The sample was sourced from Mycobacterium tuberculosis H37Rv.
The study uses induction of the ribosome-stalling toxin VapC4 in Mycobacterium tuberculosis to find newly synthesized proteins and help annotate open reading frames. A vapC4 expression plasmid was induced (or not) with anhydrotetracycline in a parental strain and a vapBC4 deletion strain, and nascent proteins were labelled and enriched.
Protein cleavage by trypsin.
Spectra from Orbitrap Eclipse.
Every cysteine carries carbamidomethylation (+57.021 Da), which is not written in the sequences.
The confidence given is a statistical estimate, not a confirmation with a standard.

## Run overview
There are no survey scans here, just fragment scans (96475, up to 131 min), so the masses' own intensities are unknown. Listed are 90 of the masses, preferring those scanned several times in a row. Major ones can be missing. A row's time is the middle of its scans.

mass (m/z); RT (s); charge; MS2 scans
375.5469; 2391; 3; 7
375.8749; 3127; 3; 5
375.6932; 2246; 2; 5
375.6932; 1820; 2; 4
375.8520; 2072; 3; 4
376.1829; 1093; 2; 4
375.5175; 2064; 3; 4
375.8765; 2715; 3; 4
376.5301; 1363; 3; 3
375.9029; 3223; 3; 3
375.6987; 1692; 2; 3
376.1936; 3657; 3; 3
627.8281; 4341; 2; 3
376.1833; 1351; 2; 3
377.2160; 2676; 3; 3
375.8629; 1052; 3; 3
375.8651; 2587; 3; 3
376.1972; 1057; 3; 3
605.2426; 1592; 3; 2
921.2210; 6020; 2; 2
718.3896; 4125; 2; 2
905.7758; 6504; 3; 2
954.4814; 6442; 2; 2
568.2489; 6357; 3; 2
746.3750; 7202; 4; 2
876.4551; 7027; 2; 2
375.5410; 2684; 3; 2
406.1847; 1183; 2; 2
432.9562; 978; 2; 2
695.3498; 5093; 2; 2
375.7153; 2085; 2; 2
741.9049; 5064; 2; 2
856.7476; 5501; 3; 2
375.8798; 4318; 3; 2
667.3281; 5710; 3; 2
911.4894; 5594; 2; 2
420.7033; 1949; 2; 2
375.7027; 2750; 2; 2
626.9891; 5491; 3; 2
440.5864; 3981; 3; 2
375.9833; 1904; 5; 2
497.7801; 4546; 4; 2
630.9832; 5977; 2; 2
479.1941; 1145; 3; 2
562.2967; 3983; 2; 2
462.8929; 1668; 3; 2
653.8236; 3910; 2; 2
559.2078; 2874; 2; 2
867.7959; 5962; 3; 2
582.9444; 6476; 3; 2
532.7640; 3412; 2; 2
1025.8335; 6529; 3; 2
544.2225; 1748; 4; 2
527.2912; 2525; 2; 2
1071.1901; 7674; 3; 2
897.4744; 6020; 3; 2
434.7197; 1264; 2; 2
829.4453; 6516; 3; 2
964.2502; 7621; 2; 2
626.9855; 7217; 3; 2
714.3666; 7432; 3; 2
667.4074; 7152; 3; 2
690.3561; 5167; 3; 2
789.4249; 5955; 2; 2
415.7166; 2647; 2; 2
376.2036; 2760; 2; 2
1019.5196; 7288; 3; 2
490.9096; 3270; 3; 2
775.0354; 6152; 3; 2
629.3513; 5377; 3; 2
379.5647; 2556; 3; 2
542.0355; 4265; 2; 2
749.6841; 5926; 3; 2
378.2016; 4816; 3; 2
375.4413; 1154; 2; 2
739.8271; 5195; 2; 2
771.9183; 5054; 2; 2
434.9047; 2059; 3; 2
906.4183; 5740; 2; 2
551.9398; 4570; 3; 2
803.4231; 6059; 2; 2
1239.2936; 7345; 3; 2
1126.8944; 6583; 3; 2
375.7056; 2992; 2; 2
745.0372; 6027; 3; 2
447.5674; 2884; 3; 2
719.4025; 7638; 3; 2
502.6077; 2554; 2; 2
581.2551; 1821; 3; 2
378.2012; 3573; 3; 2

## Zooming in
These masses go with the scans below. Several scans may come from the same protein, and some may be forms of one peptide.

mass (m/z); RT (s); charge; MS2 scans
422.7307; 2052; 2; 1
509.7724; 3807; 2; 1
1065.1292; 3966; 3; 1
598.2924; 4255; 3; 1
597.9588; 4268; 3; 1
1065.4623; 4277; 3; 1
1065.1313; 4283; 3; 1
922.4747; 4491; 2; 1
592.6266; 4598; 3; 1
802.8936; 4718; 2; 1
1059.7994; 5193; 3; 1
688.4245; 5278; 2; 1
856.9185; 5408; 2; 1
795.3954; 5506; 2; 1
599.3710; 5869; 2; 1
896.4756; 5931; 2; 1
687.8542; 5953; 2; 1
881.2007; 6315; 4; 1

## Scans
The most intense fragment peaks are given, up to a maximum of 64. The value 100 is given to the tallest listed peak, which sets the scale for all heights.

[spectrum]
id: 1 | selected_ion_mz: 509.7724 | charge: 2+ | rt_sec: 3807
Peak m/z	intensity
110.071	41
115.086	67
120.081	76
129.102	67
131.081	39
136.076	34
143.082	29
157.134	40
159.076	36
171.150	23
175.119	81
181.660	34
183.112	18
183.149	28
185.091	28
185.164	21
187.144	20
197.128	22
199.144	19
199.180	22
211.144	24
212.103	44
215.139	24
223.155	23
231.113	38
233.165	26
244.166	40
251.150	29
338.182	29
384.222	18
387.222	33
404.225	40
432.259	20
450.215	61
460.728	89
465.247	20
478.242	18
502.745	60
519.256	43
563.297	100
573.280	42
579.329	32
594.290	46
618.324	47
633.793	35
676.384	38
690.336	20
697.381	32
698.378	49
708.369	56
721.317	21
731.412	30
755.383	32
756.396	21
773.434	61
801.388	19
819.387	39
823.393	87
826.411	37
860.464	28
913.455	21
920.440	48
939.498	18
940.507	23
Candidates:
  SASPLLGMSR 0.99
From: Phospholipase C A (plcA, P9WIB5)
Annotation: 131.081 -> a2; 159.076 -> b2; 175.119 -> y1; 387.222 -> y7++; 450.215 -> y4; 563.297 -> y5; 676.384 -> y6; 773.434 -> y7; 826.411 -> b9-H2O; 860.464 -> y8

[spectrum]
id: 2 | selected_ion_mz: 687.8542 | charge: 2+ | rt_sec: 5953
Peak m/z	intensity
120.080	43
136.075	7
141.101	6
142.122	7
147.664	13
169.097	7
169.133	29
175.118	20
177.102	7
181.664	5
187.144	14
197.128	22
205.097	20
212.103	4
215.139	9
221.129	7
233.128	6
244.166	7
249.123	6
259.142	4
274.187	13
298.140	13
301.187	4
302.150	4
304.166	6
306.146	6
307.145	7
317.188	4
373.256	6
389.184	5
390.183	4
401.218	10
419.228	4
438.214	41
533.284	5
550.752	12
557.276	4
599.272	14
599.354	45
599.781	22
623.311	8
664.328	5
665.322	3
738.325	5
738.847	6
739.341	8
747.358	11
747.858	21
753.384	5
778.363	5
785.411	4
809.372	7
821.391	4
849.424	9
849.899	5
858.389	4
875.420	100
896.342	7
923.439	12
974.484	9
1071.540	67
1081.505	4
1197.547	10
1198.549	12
Candidates:
  FGVPVPNMTAWR 0.99
From: Phospholipase C A (plcA, P9WIB5)
Annotation: 120.080 -> immonium F; 169.133 -> VP-CO internal; 175.118 -> y1; 177.102 -> a2; 197.128 -> VP internal; 205.097 -> b2; 212.103 -> PN internal; 304.166 -> b3; 401.218 -> b4; 438.214 -> y7++; 533.284 -> y4; 664.328 -> y5; 778.363 -> y6; 858.389 -> y7-NH3; 875.420 -> y7; 974.484 -> y8; 1071.540 -> y9

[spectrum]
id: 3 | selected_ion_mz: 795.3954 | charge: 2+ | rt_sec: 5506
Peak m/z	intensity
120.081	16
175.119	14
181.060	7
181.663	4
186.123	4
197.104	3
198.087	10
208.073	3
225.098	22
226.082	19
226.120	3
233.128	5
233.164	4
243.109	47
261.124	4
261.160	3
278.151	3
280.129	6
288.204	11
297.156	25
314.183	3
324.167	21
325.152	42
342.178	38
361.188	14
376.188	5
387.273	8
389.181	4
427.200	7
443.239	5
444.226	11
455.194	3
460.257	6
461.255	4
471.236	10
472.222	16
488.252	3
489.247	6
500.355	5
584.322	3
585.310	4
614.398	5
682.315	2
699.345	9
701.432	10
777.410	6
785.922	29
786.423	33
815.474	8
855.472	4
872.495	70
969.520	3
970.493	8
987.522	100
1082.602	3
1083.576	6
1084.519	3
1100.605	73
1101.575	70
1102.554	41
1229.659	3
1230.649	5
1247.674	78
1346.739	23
Candidates:
  AGPYVPLTMGYYTR with an M+1 precursor 0.35
From: Phospholipase C A (plcA, P9WIB5), if the peptide is right
Annotation: 175.119 -> y1; 226.120 -> b3; 361.188 -> a4; 389.181 -> b4; 460.257 -> a5; 488.252 -> b5; 585.310 -> b6; 1084.519 -> y9-NH3

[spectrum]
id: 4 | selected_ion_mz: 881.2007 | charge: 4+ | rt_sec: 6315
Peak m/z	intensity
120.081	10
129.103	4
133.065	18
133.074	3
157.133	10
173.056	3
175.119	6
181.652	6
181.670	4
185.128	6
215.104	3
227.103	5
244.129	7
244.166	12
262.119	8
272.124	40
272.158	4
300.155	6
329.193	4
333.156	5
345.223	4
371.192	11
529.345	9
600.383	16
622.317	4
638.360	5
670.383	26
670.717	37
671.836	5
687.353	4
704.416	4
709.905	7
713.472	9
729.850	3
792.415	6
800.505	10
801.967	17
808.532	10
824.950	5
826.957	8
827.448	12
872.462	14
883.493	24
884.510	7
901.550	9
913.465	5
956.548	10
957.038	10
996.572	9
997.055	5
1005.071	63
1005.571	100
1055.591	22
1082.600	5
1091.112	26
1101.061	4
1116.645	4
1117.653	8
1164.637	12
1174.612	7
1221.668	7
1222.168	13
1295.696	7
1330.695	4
Candidates:
  DGVVGDMTSAFNFATPPNSTRPNLSHPLLGALPK 0.90
From: Phospholipase C A (plcA, P9WIB5)
Annotation: 120.081 -> immonium F; 129.103 -> y1-H2O; 173.056 -> b2; 244.129 -> a3; 244.166 -> y2; 272.124 -> b3; 333.156 -> AFN internal; 371.192 -> b4; 670.383 -> y19+++; 670.717 -> y19+++ M+1; 808.532 -> y8; 956.548 -> y18++; 1005.071 -> y19++; 1005.571 -> y19++ M+1; 1055.591 -> y20++; 1082.600 -> y21-NH3++; 1091.112 -> y21++; 1164.637 -> y22++; 1221.668 -> y23++; 1222.168 -> y23++ M+1

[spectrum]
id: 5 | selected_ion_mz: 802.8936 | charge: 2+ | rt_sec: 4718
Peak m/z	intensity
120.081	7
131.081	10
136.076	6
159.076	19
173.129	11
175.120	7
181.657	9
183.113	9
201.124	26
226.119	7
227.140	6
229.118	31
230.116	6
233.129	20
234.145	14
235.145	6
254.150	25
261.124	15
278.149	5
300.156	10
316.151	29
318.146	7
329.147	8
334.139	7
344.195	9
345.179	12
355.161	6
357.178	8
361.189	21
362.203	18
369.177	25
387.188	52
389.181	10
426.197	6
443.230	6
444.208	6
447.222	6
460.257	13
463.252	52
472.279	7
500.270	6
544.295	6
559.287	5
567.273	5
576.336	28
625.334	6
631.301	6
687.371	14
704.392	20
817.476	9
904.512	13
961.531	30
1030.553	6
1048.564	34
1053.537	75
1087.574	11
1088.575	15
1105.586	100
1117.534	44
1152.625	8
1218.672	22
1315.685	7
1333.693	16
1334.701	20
Candidates:
  AGPYVPLTM[+15.9949]GYYTR 0.90
From: Phospholipase C A (plcA, P9WIB5)
Annotation: 136.076 -> immonium Y; 175.120 -> y1; 226.119 -> b3; 361.189 -> a4; 389.181 -> b4; 1053.537 -> y9-CH4SO; 1117.534 -> y9
Looks chimeric with: ASIDLGSGSIQLTQSK, 2+, precursor 802.93. Ions: 159.076 -> b2; 234.145 -> y2; 362.203 -> y3; 387.188 -> b4; 463.252 -> y4; 500.270 -> b5; 576.336 -> y5; 704.392 -> y6; 817.476 -> y7; 904.512 -> y8; 961.531 -> y9; 1048.564 -> y10; 1105.586 -> y11; 1218.672 -> y12; 1333.693 -> y13

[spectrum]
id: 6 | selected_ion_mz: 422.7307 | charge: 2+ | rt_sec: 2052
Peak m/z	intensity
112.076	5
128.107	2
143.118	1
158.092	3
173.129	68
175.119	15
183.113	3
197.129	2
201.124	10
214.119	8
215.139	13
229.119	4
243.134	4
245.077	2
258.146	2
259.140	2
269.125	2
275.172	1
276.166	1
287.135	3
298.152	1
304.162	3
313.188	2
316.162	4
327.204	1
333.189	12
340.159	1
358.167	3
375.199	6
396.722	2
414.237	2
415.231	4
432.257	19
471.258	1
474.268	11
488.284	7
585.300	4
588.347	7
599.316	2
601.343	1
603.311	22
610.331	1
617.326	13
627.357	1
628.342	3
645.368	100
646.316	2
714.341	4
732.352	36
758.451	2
Candidates:
  LQDALER 0.90
From: histidine kinase (Rv2998A, Q6MX20)
Annotation: 158.092 -> y1-NH3; 175.119 -> y1; 287.135 -> y2-NH3; 304.162 -> y2; 471.258 -> y4-NH3; 488.284 -> y4; 585.300 -> y5-H2O; 603.311 -> y5; 714.341 -> y6-NH3

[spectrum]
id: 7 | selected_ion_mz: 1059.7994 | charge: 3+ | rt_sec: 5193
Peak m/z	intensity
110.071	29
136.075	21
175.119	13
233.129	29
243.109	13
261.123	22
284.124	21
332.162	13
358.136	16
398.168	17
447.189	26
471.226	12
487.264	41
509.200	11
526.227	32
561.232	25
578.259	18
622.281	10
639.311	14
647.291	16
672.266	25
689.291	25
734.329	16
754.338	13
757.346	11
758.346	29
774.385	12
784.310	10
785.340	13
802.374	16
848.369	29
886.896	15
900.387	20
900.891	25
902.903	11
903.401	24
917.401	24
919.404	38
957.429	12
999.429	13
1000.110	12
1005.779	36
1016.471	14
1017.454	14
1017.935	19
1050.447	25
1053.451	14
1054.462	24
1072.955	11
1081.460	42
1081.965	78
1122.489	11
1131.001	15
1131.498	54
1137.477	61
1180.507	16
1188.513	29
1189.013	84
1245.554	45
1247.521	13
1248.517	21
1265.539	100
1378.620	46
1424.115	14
Candidates:
  YPADNQIDVGANDMSAHIQSMANSCPNTR 0.99
From: Probable carboxylesterase Culp2 (cut2, P9WP41)
Annotation: 110.071 -> immonium H; 136.075 -> immonium Y; 175.119 -> y1; 233.129 -> a2; 243.109 -> NQ internal; 261.123 -> b2; 284.124 -> PAD internal; 332.162 -> b3; 358.136 -> DNQ internal; 398.168 -> PADN internal; 447.189 -> b4; 487.264 -> y4; 526.227 -> PADNQ internal; 561.232 -> b5; 639.311 -> PADNQI internal; 647.291 -> y5; 672.266 -> b6-NH3; 689.291 -> b6; 734.329 -> y6; 758.346 -> y13++; 774.385 -> a7; 802.374 -> b7; 848.369 -> y7; 900.387 -> b17++; 900.891 -> b17++ M+1; 902.903 -> y16++; 917.401 -> b8; 919.404 -> y8; 1016.471 -> b9; 1050.447 -> y9; 1072.955 -> y20-NH3++; 1081.460 -> y20++; 1081.965 -> y20++ M+1; 1122.489 -> y21-NH3++; 1131.001 -> y21++; 1137.477 -> y10; 1188.513 -> y22++; 1247.521 -> y11-H2O; 1248.517 -> y11-NH3; 1265.539 -> y11; 1378.620 -> y12

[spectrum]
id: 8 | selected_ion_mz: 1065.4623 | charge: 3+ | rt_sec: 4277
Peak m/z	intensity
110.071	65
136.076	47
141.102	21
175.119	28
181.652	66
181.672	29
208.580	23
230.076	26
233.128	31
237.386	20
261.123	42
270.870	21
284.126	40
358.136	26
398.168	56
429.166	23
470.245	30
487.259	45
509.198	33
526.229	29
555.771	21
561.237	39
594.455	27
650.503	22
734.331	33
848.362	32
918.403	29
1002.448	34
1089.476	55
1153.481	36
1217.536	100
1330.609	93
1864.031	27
Candidates:
  YPADNQIDVGANDMSAHIQSM[+15.9949]ANSCPNTR with an M+1 precursor 0.75
  YPADN[+0.9840]QIDVGANDMSAHIQSM[+15.9949]ANSCPNTR 0.05
  YPADNQ[+0.9840]IDVGANDMSAHIQSM[+15.9949]ANSCPNTR 0.05
From: Probable carboxylesterase Culp2 (cut2, P9WP41)
Annotation (best match): 110.071 -> immonium H; 136.076 -> immonium Y; 175.119 -> y1; 233.128 -> a2; 261.123 -> b2; 284.126 -> PAD internal; 358.136 -> DNQ internal; 398.168 -> PADN internal; 470.245 -> y4-NH3; 487.259 -> y4; 526.229 -> PADNQ internal; 561.237 -> b5; 734.331 -> y6; 848.362 -> y7; 1002.448 -> y9-CH4SO; 1089.476 -> y20++; 1153.481 -> y10; 1217.536 -> y11-CH4SO

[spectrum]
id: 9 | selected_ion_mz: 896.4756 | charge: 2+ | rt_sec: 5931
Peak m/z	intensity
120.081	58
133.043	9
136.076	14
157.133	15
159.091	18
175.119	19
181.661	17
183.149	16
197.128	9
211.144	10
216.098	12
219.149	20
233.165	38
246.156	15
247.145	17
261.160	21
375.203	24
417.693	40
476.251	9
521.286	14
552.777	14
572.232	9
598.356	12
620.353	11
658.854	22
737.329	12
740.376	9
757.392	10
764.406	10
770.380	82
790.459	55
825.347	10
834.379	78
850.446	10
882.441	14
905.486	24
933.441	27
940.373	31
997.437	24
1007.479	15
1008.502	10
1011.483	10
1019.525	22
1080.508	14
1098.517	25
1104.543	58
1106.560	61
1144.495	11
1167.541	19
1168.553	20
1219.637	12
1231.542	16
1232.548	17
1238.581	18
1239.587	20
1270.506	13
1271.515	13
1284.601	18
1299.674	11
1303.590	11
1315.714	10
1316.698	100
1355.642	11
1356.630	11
Candidates:
  FINTPISNN[+0.9840]GLVQAFR 0.99
From: Phospholipase C A (plcA, P9WIB5)
Annotation: 120.081 -> immonium F; 175.119 -> y1; 233.165 -> a2; 261.160 -> b2; 375.203 -> b3; 476.251 -> b4; 521.286 -> y4; 620.353 -> y5; 658.854 -> y12++; 757.392 -> y14-H2O++; 790.459 -> y7; 905.486 -> y8; 1019.525 -> y9; 1106.560 -> y10; 1219.637 -> y11; 1299.674 -> y12-NH3; 1316.698 -> y12

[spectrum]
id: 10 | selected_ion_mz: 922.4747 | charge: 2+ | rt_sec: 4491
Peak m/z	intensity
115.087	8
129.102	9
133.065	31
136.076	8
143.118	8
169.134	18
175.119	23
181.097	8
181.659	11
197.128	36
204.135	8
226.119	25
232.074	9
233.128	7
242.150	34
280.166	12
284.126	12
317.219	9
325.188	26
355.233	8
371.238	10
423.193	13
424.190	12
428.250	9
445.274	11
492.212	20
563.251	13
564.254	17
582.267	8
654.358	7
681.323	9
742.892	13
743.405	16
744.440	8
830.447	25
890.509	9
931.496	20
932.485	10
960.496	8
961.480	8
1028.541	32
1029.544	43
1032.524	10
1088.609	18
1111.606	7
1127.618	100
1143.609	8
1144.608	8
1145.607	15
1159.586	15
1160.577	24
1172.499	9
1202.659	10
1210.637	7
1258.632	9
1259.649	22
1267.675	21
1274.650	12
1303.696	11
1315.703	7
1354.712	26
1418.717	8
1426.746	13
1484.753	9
Candidates:
  VPYPQVMPTQETTPVR with an M+1 precursor 0.95
From: Phospholipase C A (plcA, P9WIB5)
Annotation: 136.076 -> immonium Y; 169.134 -> a2; 175.119 -> y1; 197.128 -> b2; 371.238 -> y3; 830.447 -> y7; 931.496 -> y8; 1028.541 -> y9; 1029.544 -> y9 M+1; 1159.586 -> y10; 1258.632 -> y11

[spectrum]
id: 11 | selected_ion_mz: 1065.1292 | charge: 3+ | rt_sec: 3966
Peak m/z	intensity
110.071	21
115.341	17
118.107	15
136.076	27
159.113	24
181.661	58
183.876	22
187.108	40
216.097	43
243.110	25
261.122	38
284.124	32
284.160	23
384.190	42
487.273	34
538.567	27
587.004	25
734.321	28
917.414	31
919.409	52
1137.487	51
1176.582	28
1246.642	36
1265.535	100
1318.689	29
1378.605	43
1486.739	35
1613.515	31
Compared with scan 7, the neutral mass is about 15.99 Da heavier. Shared peaks include that scan's b2, b8, y6, y8, y10, y11 and y12.
Candidates:
  YPADNQIDVGANDM[+15.9949]SAHIQSMANSCPNTR 0.90
From: Probable carboxylesterase Culp2 (cut2, P9WP41)
Annotation: 110.071 -> immonium H; 136.076 -> immonium Y; 216.097 -> QS internal; 243.110 -> b2-H2O; 261.122 -> b2; 284.124 -> PAD internal; 734.321 -> y6; 917.414 -> b8; 919.409 -> y8; 1137.487 -> y10; 1265.535 -> y11; 1378.605 -> y12

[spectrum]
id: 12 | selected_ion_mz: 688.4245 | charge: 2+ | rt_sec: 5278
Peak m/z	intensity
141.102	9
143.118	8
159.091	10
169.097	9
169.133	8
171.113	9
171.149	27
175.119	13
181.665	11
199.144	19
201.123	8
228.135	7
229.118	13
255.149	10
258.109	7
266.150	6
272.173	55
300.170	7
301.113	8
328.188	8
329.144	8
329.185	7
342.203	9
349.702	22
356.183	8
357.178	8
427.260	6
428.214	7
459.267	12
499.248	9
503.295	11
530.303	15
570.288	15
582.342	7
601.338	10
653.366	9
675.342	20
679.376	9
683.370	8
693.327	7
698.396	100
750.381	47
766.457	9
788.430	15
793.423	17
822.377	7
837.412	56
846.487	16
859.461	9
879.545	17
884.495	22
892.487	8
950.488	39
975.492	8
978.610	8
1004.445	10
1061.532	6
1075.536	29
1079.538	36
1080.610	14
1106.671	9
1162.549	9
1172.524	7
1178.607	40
Candidates:
  VGLGAVLIAHGLQK 0.90
From: DoxX family protein (Rv3005c, I6YAV3)
Annotation: 582.342 -> y5; 653.366 -> y6; 766.457 -> y7; 879.545 -> y8; 978.610 -> y9; 1106.671 -> y11
Looks chimeric with: WLTDALGDAAVSR, 2+, precursor 687.86. Ions: 175.119 -> y1; 300.170 -> b2; 503.295 -> y5; 675.342 -> y7; 788.430 -> y8; 859.461 -> y9; 1075.536 -> y11

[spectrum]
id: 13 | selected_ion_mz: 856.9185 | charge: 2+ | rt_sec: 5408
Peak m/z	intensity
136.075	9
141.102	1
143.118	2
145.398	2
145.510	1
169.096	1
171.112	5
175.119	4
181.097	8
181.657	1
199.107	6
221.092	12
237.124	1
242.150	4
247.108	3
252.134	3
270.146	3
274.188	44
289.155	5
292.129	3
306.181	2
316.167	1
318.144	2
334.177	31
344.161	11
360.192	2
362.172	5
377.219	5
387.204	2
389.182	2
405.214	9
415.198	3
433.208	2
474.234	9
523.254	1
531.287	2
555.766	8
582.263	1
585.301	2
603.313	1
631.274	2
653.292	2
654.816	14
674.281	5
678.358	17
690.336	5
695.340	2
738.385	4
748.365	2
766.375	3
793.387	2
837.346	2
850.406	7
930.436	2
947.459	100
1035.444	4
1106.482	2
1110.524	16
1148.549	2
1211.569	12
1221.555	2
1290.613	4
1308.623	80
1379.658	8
Candidates:
  YGIAPTYPGDFAADVR 0.99
From: Phospholipase C A (plcA, P9WIB5)
Annotation: 136.075 -> immonium Y; 141.102 -> AP-CO internal; 143.118 -> GI-CO internal; 169.096 -> AP internal; 171.112 -> GI internal; 175.119 -> y1; 181.097 -> PT-H2O internal; 199.107 -> PT internal; 221.092 -> b2; 242.150 -> GIA internal; 252.134 -> APT-H2O internal; 270.146 -> APT internal; 274.188 -> y2; 306.181 -> a3; 316.167 -> b3-H2O; 318.144 -> YPG internal; 334.177 -> b3; 344.161 -> PTY-H2O internal; 362.172 -> PTY internal; 377.219 -> a4; 387.204 -> b4-H2O; 405.214 -> b4; 433.208 -> APTY internal; 474.234 -> y9++; 531.287 -> y5; 555.766 -> y10++; 585.301 -> b6-H2O; 603.313 -> b6; 631.274 -> PTYPGD internal; 654.816 -> y12++; 678.358 -> y6; 690.336 -> y13++; 738.385 -> a7; 748.365 -> b7-H2O; 766.375 -> b7; 793.387 -> y7; 850.406 -> y8; 930.436 -> y9-NH3; 947.459 -> y9; 1110.524 -> y10; 1211.569 -> y11; 1290.613 -> y12-H2O; 1308.623 -> y12; 1379.658 -> y13

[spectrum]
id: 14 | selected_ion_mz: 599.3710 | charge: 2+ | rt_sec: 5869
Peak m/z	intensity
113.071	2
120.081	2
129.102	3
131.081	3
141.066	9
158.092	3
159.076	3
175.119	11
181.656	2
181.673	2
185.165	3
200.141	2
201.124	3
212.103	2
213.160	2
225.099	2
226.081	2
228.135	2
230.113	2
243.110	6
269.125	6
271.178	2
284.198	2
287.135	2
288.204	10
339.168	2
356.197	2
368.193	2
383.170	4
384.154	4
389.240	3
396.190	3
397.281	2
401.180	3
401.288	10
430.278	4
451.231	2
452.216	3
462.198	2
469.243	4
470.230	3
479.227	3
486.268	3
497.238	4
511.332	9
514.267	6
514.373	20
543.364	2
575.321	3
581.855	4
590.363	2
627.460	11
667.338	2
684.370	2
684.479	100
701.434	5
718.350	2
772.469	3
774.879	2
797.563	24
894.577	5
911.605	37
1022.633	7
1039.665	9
Candidates:
  GTQNLGLLILR 0.99
From: DoxX family protein (Rv3005c, I6YAV3)
Annotation: 131.081 -> a2; 141.066 -> b2-H2O; 158.092 -> y1-NH3; 159.076 -> b2; 175.119 -> y1; 200.141 -> NL-CO internal; 212.103 -> TQ-H2O internal; 228.135 -> NL internal; 230.113 -> TQ internal; 243.110 -> QN internal; 269.125 -> b3-H2O; 271.178 -> y2-NH3; 284.198 -> LGL internal; 287.135 -> b3; 288.204 -> y2; 356.197 -> QNL internal; 383.170 -> b4-H2O; 384.154 -> b4-NH3; 397.281 -> LGLL internal; 401.180 -> b4; 401.288 -> y3; 486.268 -> a5; 497.238 -> b5-NH3; 514.267 -> b5; 514.373 -> y4; 590.363 -> prec-H2O++; 627.460 -> y5; 667.338 -> b7-NH3; 684.370 -> b7; 684.479 -> y6; 797.563 -> y7; 894.577 -> y8-NH3; 911.605 -> y8; 1022.633 -> y9-NH3; 1039.665 -> y9
Looks chimeric with: EVLVKPDELAGTLAAIR, 3+, precursor 599.02. Ions: 430.278 -> y4; 543.364 -> y5; 701.434 -> y7; 772.469 -> y8

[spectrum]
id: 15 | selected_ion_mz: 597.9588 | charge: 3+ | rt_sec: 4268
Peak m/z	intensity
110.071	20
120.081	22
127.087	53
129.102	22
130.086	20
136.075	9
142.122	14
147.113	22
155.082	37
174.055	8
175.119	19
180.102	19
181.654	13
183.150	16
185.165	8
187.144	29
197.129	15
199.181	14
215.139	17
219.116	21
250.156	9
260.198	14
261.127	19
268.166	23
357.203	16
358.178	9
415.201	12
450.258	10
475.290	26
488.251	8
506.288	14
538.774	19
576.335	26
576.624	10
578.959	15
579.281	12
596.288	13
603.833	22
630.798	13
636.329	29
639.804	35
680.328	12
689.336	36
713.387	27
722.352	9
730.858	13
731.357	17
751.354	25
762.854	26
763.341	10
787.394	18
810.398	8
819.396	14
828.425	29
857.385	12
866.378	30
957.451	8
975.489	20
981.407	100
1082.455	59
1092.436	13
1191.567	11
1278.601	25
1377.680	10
Candidates:
  GPLM[+15.9949]VSDTFDHTSQLK 0.99
From: Phospholipase C A (plcA, P9WIB5)
Annotation: 110.071 -> immonium H; 120.081 -> immonium F; 127.087 -> a2; 129.102 -> y1-H2O; 130.086 -> y1-NH3; 147.113 -> y1; 155.082 -> b2; 250.156 -> b3-H2O; 260.198 -> y2; 261.127 -> LM[+15.9949] internal; 268.166 -> b3; 357.203 -> y6++; 358.178 -> PLM[+15.9949] internal; 415.201 -> b4; 475.290 -> y4; 488.251 -> y8++; 538.774 -> y9++; 576.335 -> y5; 576.624 -> prec-CH4SO+++; 596.288 -> y10++; 630.798 -> y11-H2O++; 639.804 -> y11++; 680.328 -> y12-H2O++; 689.336 -> y12++; 713.387 -> y6; 730.858 -> y13-CH4SO++; 731.357 -> y13-CH4SO++ M+1; 762.854 -> y13++; 787.394 -> y14-CH4SO++; 819.396 -> y14++; 828.425 -> y7; 975.489 -> y8; 1191.567 -> y10; 1278.601 -> y11; 1377.680 -> y12
Looks chimeric with: LTDDDWQFR, 2+, precursor 598.27. Ions: 175.119 -> y1; 215.139 -> b2; 636.329 -> y4; 751.354 -> y5; 866.378 -> y6; 981.407 -> y7; 1082.455 -> y8

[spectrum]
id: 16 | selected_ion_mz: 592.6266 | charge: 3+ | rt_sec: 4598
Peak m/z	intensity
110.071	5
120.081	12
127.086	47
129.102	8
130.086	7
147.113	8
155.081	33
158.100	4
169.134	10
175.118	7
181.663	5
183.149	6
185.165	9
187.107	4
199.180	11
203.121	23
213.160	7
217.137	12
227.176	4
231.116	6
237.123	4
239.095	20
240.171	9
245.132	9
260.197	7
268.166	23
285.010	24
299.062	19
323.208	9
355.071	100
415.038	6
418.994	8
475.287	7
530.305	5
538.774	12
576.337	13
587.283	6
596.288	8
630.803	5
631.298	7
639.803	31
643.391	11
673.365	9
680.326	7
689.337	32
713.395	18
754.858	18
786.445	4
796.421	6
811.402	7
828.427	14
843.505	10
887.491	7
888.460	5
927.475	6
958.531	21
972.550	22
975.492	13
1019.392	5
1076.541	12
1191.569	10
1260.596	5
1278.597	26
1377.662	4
Against scan 15, this peptide measures about 16.00 Da lighter. Shared peaks include that scan's y8, y9++, y10, y10++, y11, y11++, y12 and y12++. Shifted by that mass, divided by the ion's charge: that scan's y13++ to 754.858, y14++ to 811.402.
Candidates:
  GPLMVSDTFDHTSQLK 0.99
From: Phospholipase C A (plcA, P9WIB5)
Annotation: 110.071 -> immonium H; 120.081 -> immonium F; 127.086 -> a2; 129.102 -> y1-H2O; 130.086 -> y1-NH3; 147.113 -> y1; 155.081 -> b2; 187.107 -> VS internal; 203.121 -> MV-CO internal; 217.137 -> LM-CO internal; 231.116 -> MV internal; 240.171 -> a3; 245.132 -> LM internal; 260.197 -> y2; 268.166 -> b3; 475.287 -> y4; 538.774 -> y9++; 576.337 -> y5; 587.283 -> y10-H2O++; 596.288 -> y10++; 630.803 -> y11-H2O++; 639.803 -> y11++; 680.326 -> y12-H2O++; 689.337 -> y12++; 713.395 -> y6; 754.858 -> y13++; 811.402 -> y14++; 828.427 -> y7; 975.492 -> y8; 1076.541 -> y9; 1191.569 -> y10; 1260.596 -> y11-H2O; 1278.597 -> y11; 1377.662 -> y12

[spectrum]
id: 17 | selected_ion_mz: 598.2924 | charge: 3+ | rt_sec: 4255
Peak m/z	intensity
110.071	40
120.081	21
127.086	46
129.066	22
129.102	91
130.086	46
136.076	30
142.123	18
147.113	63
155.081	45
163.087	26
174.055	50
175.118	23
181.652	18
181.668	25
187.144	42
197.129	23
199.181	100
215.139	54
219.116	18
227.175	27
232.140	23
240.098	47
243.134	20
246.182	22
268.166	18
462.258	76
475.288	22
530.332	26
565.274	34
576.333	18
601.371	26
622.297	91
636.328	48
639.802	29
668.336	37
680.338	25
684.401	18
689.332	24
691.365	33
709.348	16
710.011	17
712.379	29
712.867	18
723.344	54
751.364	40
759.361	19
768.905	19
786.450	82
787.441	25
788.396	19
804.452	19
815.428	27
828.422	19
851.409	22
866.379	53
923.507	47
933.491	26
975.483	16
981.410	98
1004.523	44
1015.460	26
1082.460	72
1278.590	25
Candidates:
  GPLM[+15.9949]VSDTFDHTSQLK with an M+1 precursor 0.99
From: Phospholipase C A (plcA, P9WIB5)
Annotation: 110.071 -> immonium H; 120.081 -> immonium F; 127.086 -> a2; 129.102 -> y1-H2O; 130.086 -> y1-NH3; 147.113 -> y1; 155.081 -> b2; 268.166 -> b3; 475.288 -> y4; 576.333 -> y5; 639.802 -> y11++; 680.338 -> y12-H2O++; 689.332 -> y12++; 828.422 -> y7; 975.483 -> y8; 1278.590 -> y11

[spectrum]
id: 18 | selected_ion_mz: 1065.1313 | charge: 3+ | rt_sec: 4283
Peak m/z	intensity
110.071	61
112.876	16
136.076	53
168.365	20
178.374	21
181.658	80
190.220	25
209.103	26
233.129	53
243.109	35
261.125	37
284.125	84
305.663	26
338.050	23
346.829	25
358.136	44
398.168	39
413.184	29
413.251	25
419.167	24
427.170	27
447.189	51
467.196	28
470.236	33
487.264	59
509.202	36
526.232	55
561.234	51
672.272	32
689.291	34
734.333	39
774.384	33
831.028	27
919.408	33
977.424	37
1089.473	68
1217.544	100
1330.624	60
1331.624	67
Same precursor as scan 11, but 5 min later. A modification may sit on another residue here, which would move the fragments between the two sites. Recurring here: that scan's b2, y6 and y8.
Candidates:
  YPADNQIDVGANDMSAHIQSM[+15.9949]ANSCPNTR 0.65
  YPADNQIDVGANDM[+15.9949]SAHIQSMANSCPNTR 0.25
From: Probable carboxylesterase Culp2 (cut2, P9WP41)
Annotation (best match): 110.071 -> immonium H; 136.076 -> immonium Y; 233.129 -> a2; 243.109 -> GAN internal; 261.125 -> b2; 284.125 -> PAD internal; 358.136 -> DNQ internal; 398.168 -> PADN internal; 447.189 -> b4; 470.236 -> y4-NH3; 487.264 -> y4; 561.234 -> b5; 672.272 -> b6-NH3; 689.291 -> b6; 734.333 -> y6; 919.408 -> y8; 1089.473 -> y20++; 1217.544 -> y11-CH4SO; 1330.624 -> y12-CH4SO; 1331.624 -> y12-CH4SO M+1

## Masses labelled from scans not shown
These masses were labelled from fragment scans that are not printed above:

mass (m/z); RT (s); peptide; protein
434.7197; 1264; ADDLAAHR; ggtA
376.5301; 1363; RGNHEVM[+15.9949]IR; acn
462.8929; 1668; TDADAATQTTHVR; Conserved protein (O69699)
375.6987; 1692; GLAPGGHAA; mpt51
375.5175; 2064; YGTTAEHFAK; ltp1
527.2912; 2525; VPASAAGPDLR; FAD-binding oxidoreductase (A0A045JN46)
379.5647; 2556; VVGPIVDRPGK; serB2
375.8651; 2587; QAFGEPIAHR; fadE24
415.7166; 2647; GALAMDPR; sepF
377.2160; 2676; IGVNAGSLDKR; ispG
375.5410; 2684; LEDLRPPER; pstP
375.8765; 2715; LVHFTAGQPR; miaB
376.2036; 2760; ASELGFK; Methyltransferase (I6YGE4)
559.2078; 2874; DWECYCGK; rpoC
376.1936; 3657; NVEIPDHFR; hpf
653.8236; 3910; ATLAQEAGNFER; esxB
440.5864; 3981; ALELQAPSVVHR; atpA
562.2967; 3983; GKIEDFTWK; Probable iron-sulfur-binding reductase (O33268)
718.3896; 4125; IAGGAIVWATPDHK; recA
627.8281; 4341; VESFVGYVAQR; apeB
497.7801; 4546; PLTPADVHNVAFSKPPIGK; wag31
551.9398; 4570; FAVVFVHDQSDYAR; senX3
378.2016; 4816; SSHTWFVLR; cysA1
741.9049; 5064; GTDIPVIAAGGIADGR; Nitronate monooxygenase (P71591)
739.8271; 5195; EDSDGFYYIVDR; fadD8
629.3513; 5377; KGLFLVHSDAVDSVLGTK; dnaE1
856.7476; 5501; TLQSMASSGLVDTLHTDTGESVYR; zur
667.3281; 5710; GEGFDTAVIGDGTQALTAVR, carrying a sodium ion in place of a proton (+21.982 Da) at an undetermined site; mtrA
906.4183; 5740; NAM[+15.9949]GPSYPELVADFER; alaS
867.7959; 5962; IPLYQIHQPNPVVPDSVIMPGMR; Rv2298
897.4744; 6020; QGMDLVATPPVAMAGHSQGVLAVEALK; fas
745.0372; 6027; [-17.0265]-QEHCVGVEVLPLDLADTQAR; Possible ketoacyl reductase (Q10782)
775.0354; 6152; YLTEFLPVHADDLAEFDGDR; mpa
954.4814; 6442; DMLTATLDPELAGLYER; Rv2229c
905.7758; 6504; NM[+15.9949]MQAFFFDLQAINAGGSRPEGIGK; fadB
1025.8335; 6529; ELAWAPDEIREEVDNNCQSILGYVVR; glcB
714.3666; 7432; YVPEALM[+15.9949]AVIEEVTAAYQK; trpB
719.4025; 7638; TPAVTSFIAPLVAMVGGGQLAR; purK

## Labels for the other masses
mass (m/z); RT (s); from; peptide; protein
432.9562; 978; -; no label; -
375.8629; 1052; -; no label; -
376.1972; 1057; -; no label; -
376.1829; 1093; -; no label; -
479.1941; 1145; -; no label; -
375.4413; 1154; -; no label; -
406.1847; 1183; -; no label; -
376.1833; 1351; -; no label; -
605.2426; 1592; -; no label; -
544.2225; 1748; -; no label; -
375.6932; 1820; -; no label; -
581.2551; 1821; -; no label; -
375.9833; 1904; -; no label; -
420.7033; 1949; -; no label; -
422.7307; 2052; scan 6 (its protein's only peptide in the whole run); LQDALER; histidine kinase (Q6MX20) (rests on one peptide)
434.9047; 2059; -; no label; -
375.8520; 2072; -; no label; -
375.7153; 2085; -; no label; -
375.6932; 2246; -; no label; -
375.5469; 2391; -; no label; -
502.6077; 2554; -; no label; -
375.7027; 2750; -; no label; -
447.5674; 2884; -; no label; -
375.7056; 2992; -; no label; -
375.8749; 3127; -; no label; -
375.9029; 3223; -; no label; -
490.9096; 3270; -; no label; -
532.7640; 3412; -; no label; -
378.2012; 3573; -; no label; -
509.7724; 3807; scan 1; SASPLLGMSR; plcA
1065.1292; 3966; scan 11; YPADNQIDVGANDM[+15.9949]SAHIQSMANSCPNTR; cut2
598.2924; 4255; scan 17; GPLM[+15.9949]VSDTFDHTSQLK with an M+1 precursor; plcA
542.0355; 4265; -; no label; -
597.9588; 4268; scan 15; GPLM[+15.9949]VSDTFDHTSQLK; plcA
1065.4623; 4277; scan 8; YPADNQIDVGANDMSAHIQSM[+15.9949]ANSCPNTR with an M+1 precursor (uncertain); cut2
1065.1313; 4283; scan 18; YPADNQIDVGANDMSAHIQSM[+15.9949]ANSCPNTR (site uncertain); cut2
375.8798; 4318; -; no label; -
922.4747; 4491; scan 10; VPYPQVMPTQETTPVR with an M+1 precursor; plcA
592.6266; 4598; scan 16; GPLMVSDTFDHTSQLK; plcA
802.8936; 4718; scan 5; AGPYVPLTM[+15.9949]GYYTR; plcA
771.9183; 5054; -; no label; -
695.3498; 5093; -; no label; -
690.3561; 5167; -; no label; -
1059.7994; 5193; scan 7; YPADNQIDVGANDMSAHIQSMANSCPNTR; cut2
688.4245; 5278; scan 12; VGLGAVLIAHGLQK; DoxX family protein (I6YAV3)
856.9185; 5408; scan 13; YGIAPTYPGDFAADVR; plcA
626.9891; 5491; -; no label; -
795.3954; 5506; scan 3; AGPYVPLTMGYYTR with an M+1 precursor (only a guess); plcA, if the peptide is right
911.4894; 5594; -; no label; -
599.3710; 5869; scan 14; GTQNLGLLILR; DoxX family protein (I6YAV3)
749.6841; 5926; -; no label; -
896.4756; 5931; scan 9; FINTPISNN[+0.9840]GLVQAFR; plcA
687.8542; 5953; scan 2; FGVPVPNMTAWR; plcA
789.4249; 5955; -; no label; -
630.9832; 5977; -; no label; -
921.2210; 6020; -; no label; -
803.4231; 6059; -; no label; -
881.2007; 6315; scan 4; DGVVGDMTSAFNFATPPNSTRPNLSHPLLGALPK; plcA
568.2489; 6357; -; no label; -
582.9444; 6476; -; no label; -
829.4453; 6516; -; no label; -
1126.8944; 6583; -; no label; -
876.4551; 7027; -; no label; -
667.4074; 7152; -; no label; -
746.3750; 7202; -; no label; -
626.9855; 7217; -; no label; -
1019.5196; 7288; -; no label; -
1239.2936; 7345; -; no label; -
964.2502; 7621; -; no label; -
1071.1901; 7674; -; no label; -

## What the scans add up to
- Scans 1, 2, 4, 5, 9, 10, 13, 15, 16 and 17: 8 peptides of Phospholipase C A (plcA, P9WIB5). These scans cover residues 2-11, 151-164, 252-267, 279-294, 407-422, 428-473 and 497-512 of its 520 residues. Scan 3 may belong here too.
- Scans 12 and 14: 2 peptides of DoxX family protein (Rv3005c, I6YAV3). These scans cover residues 109-133 of its 279 residues.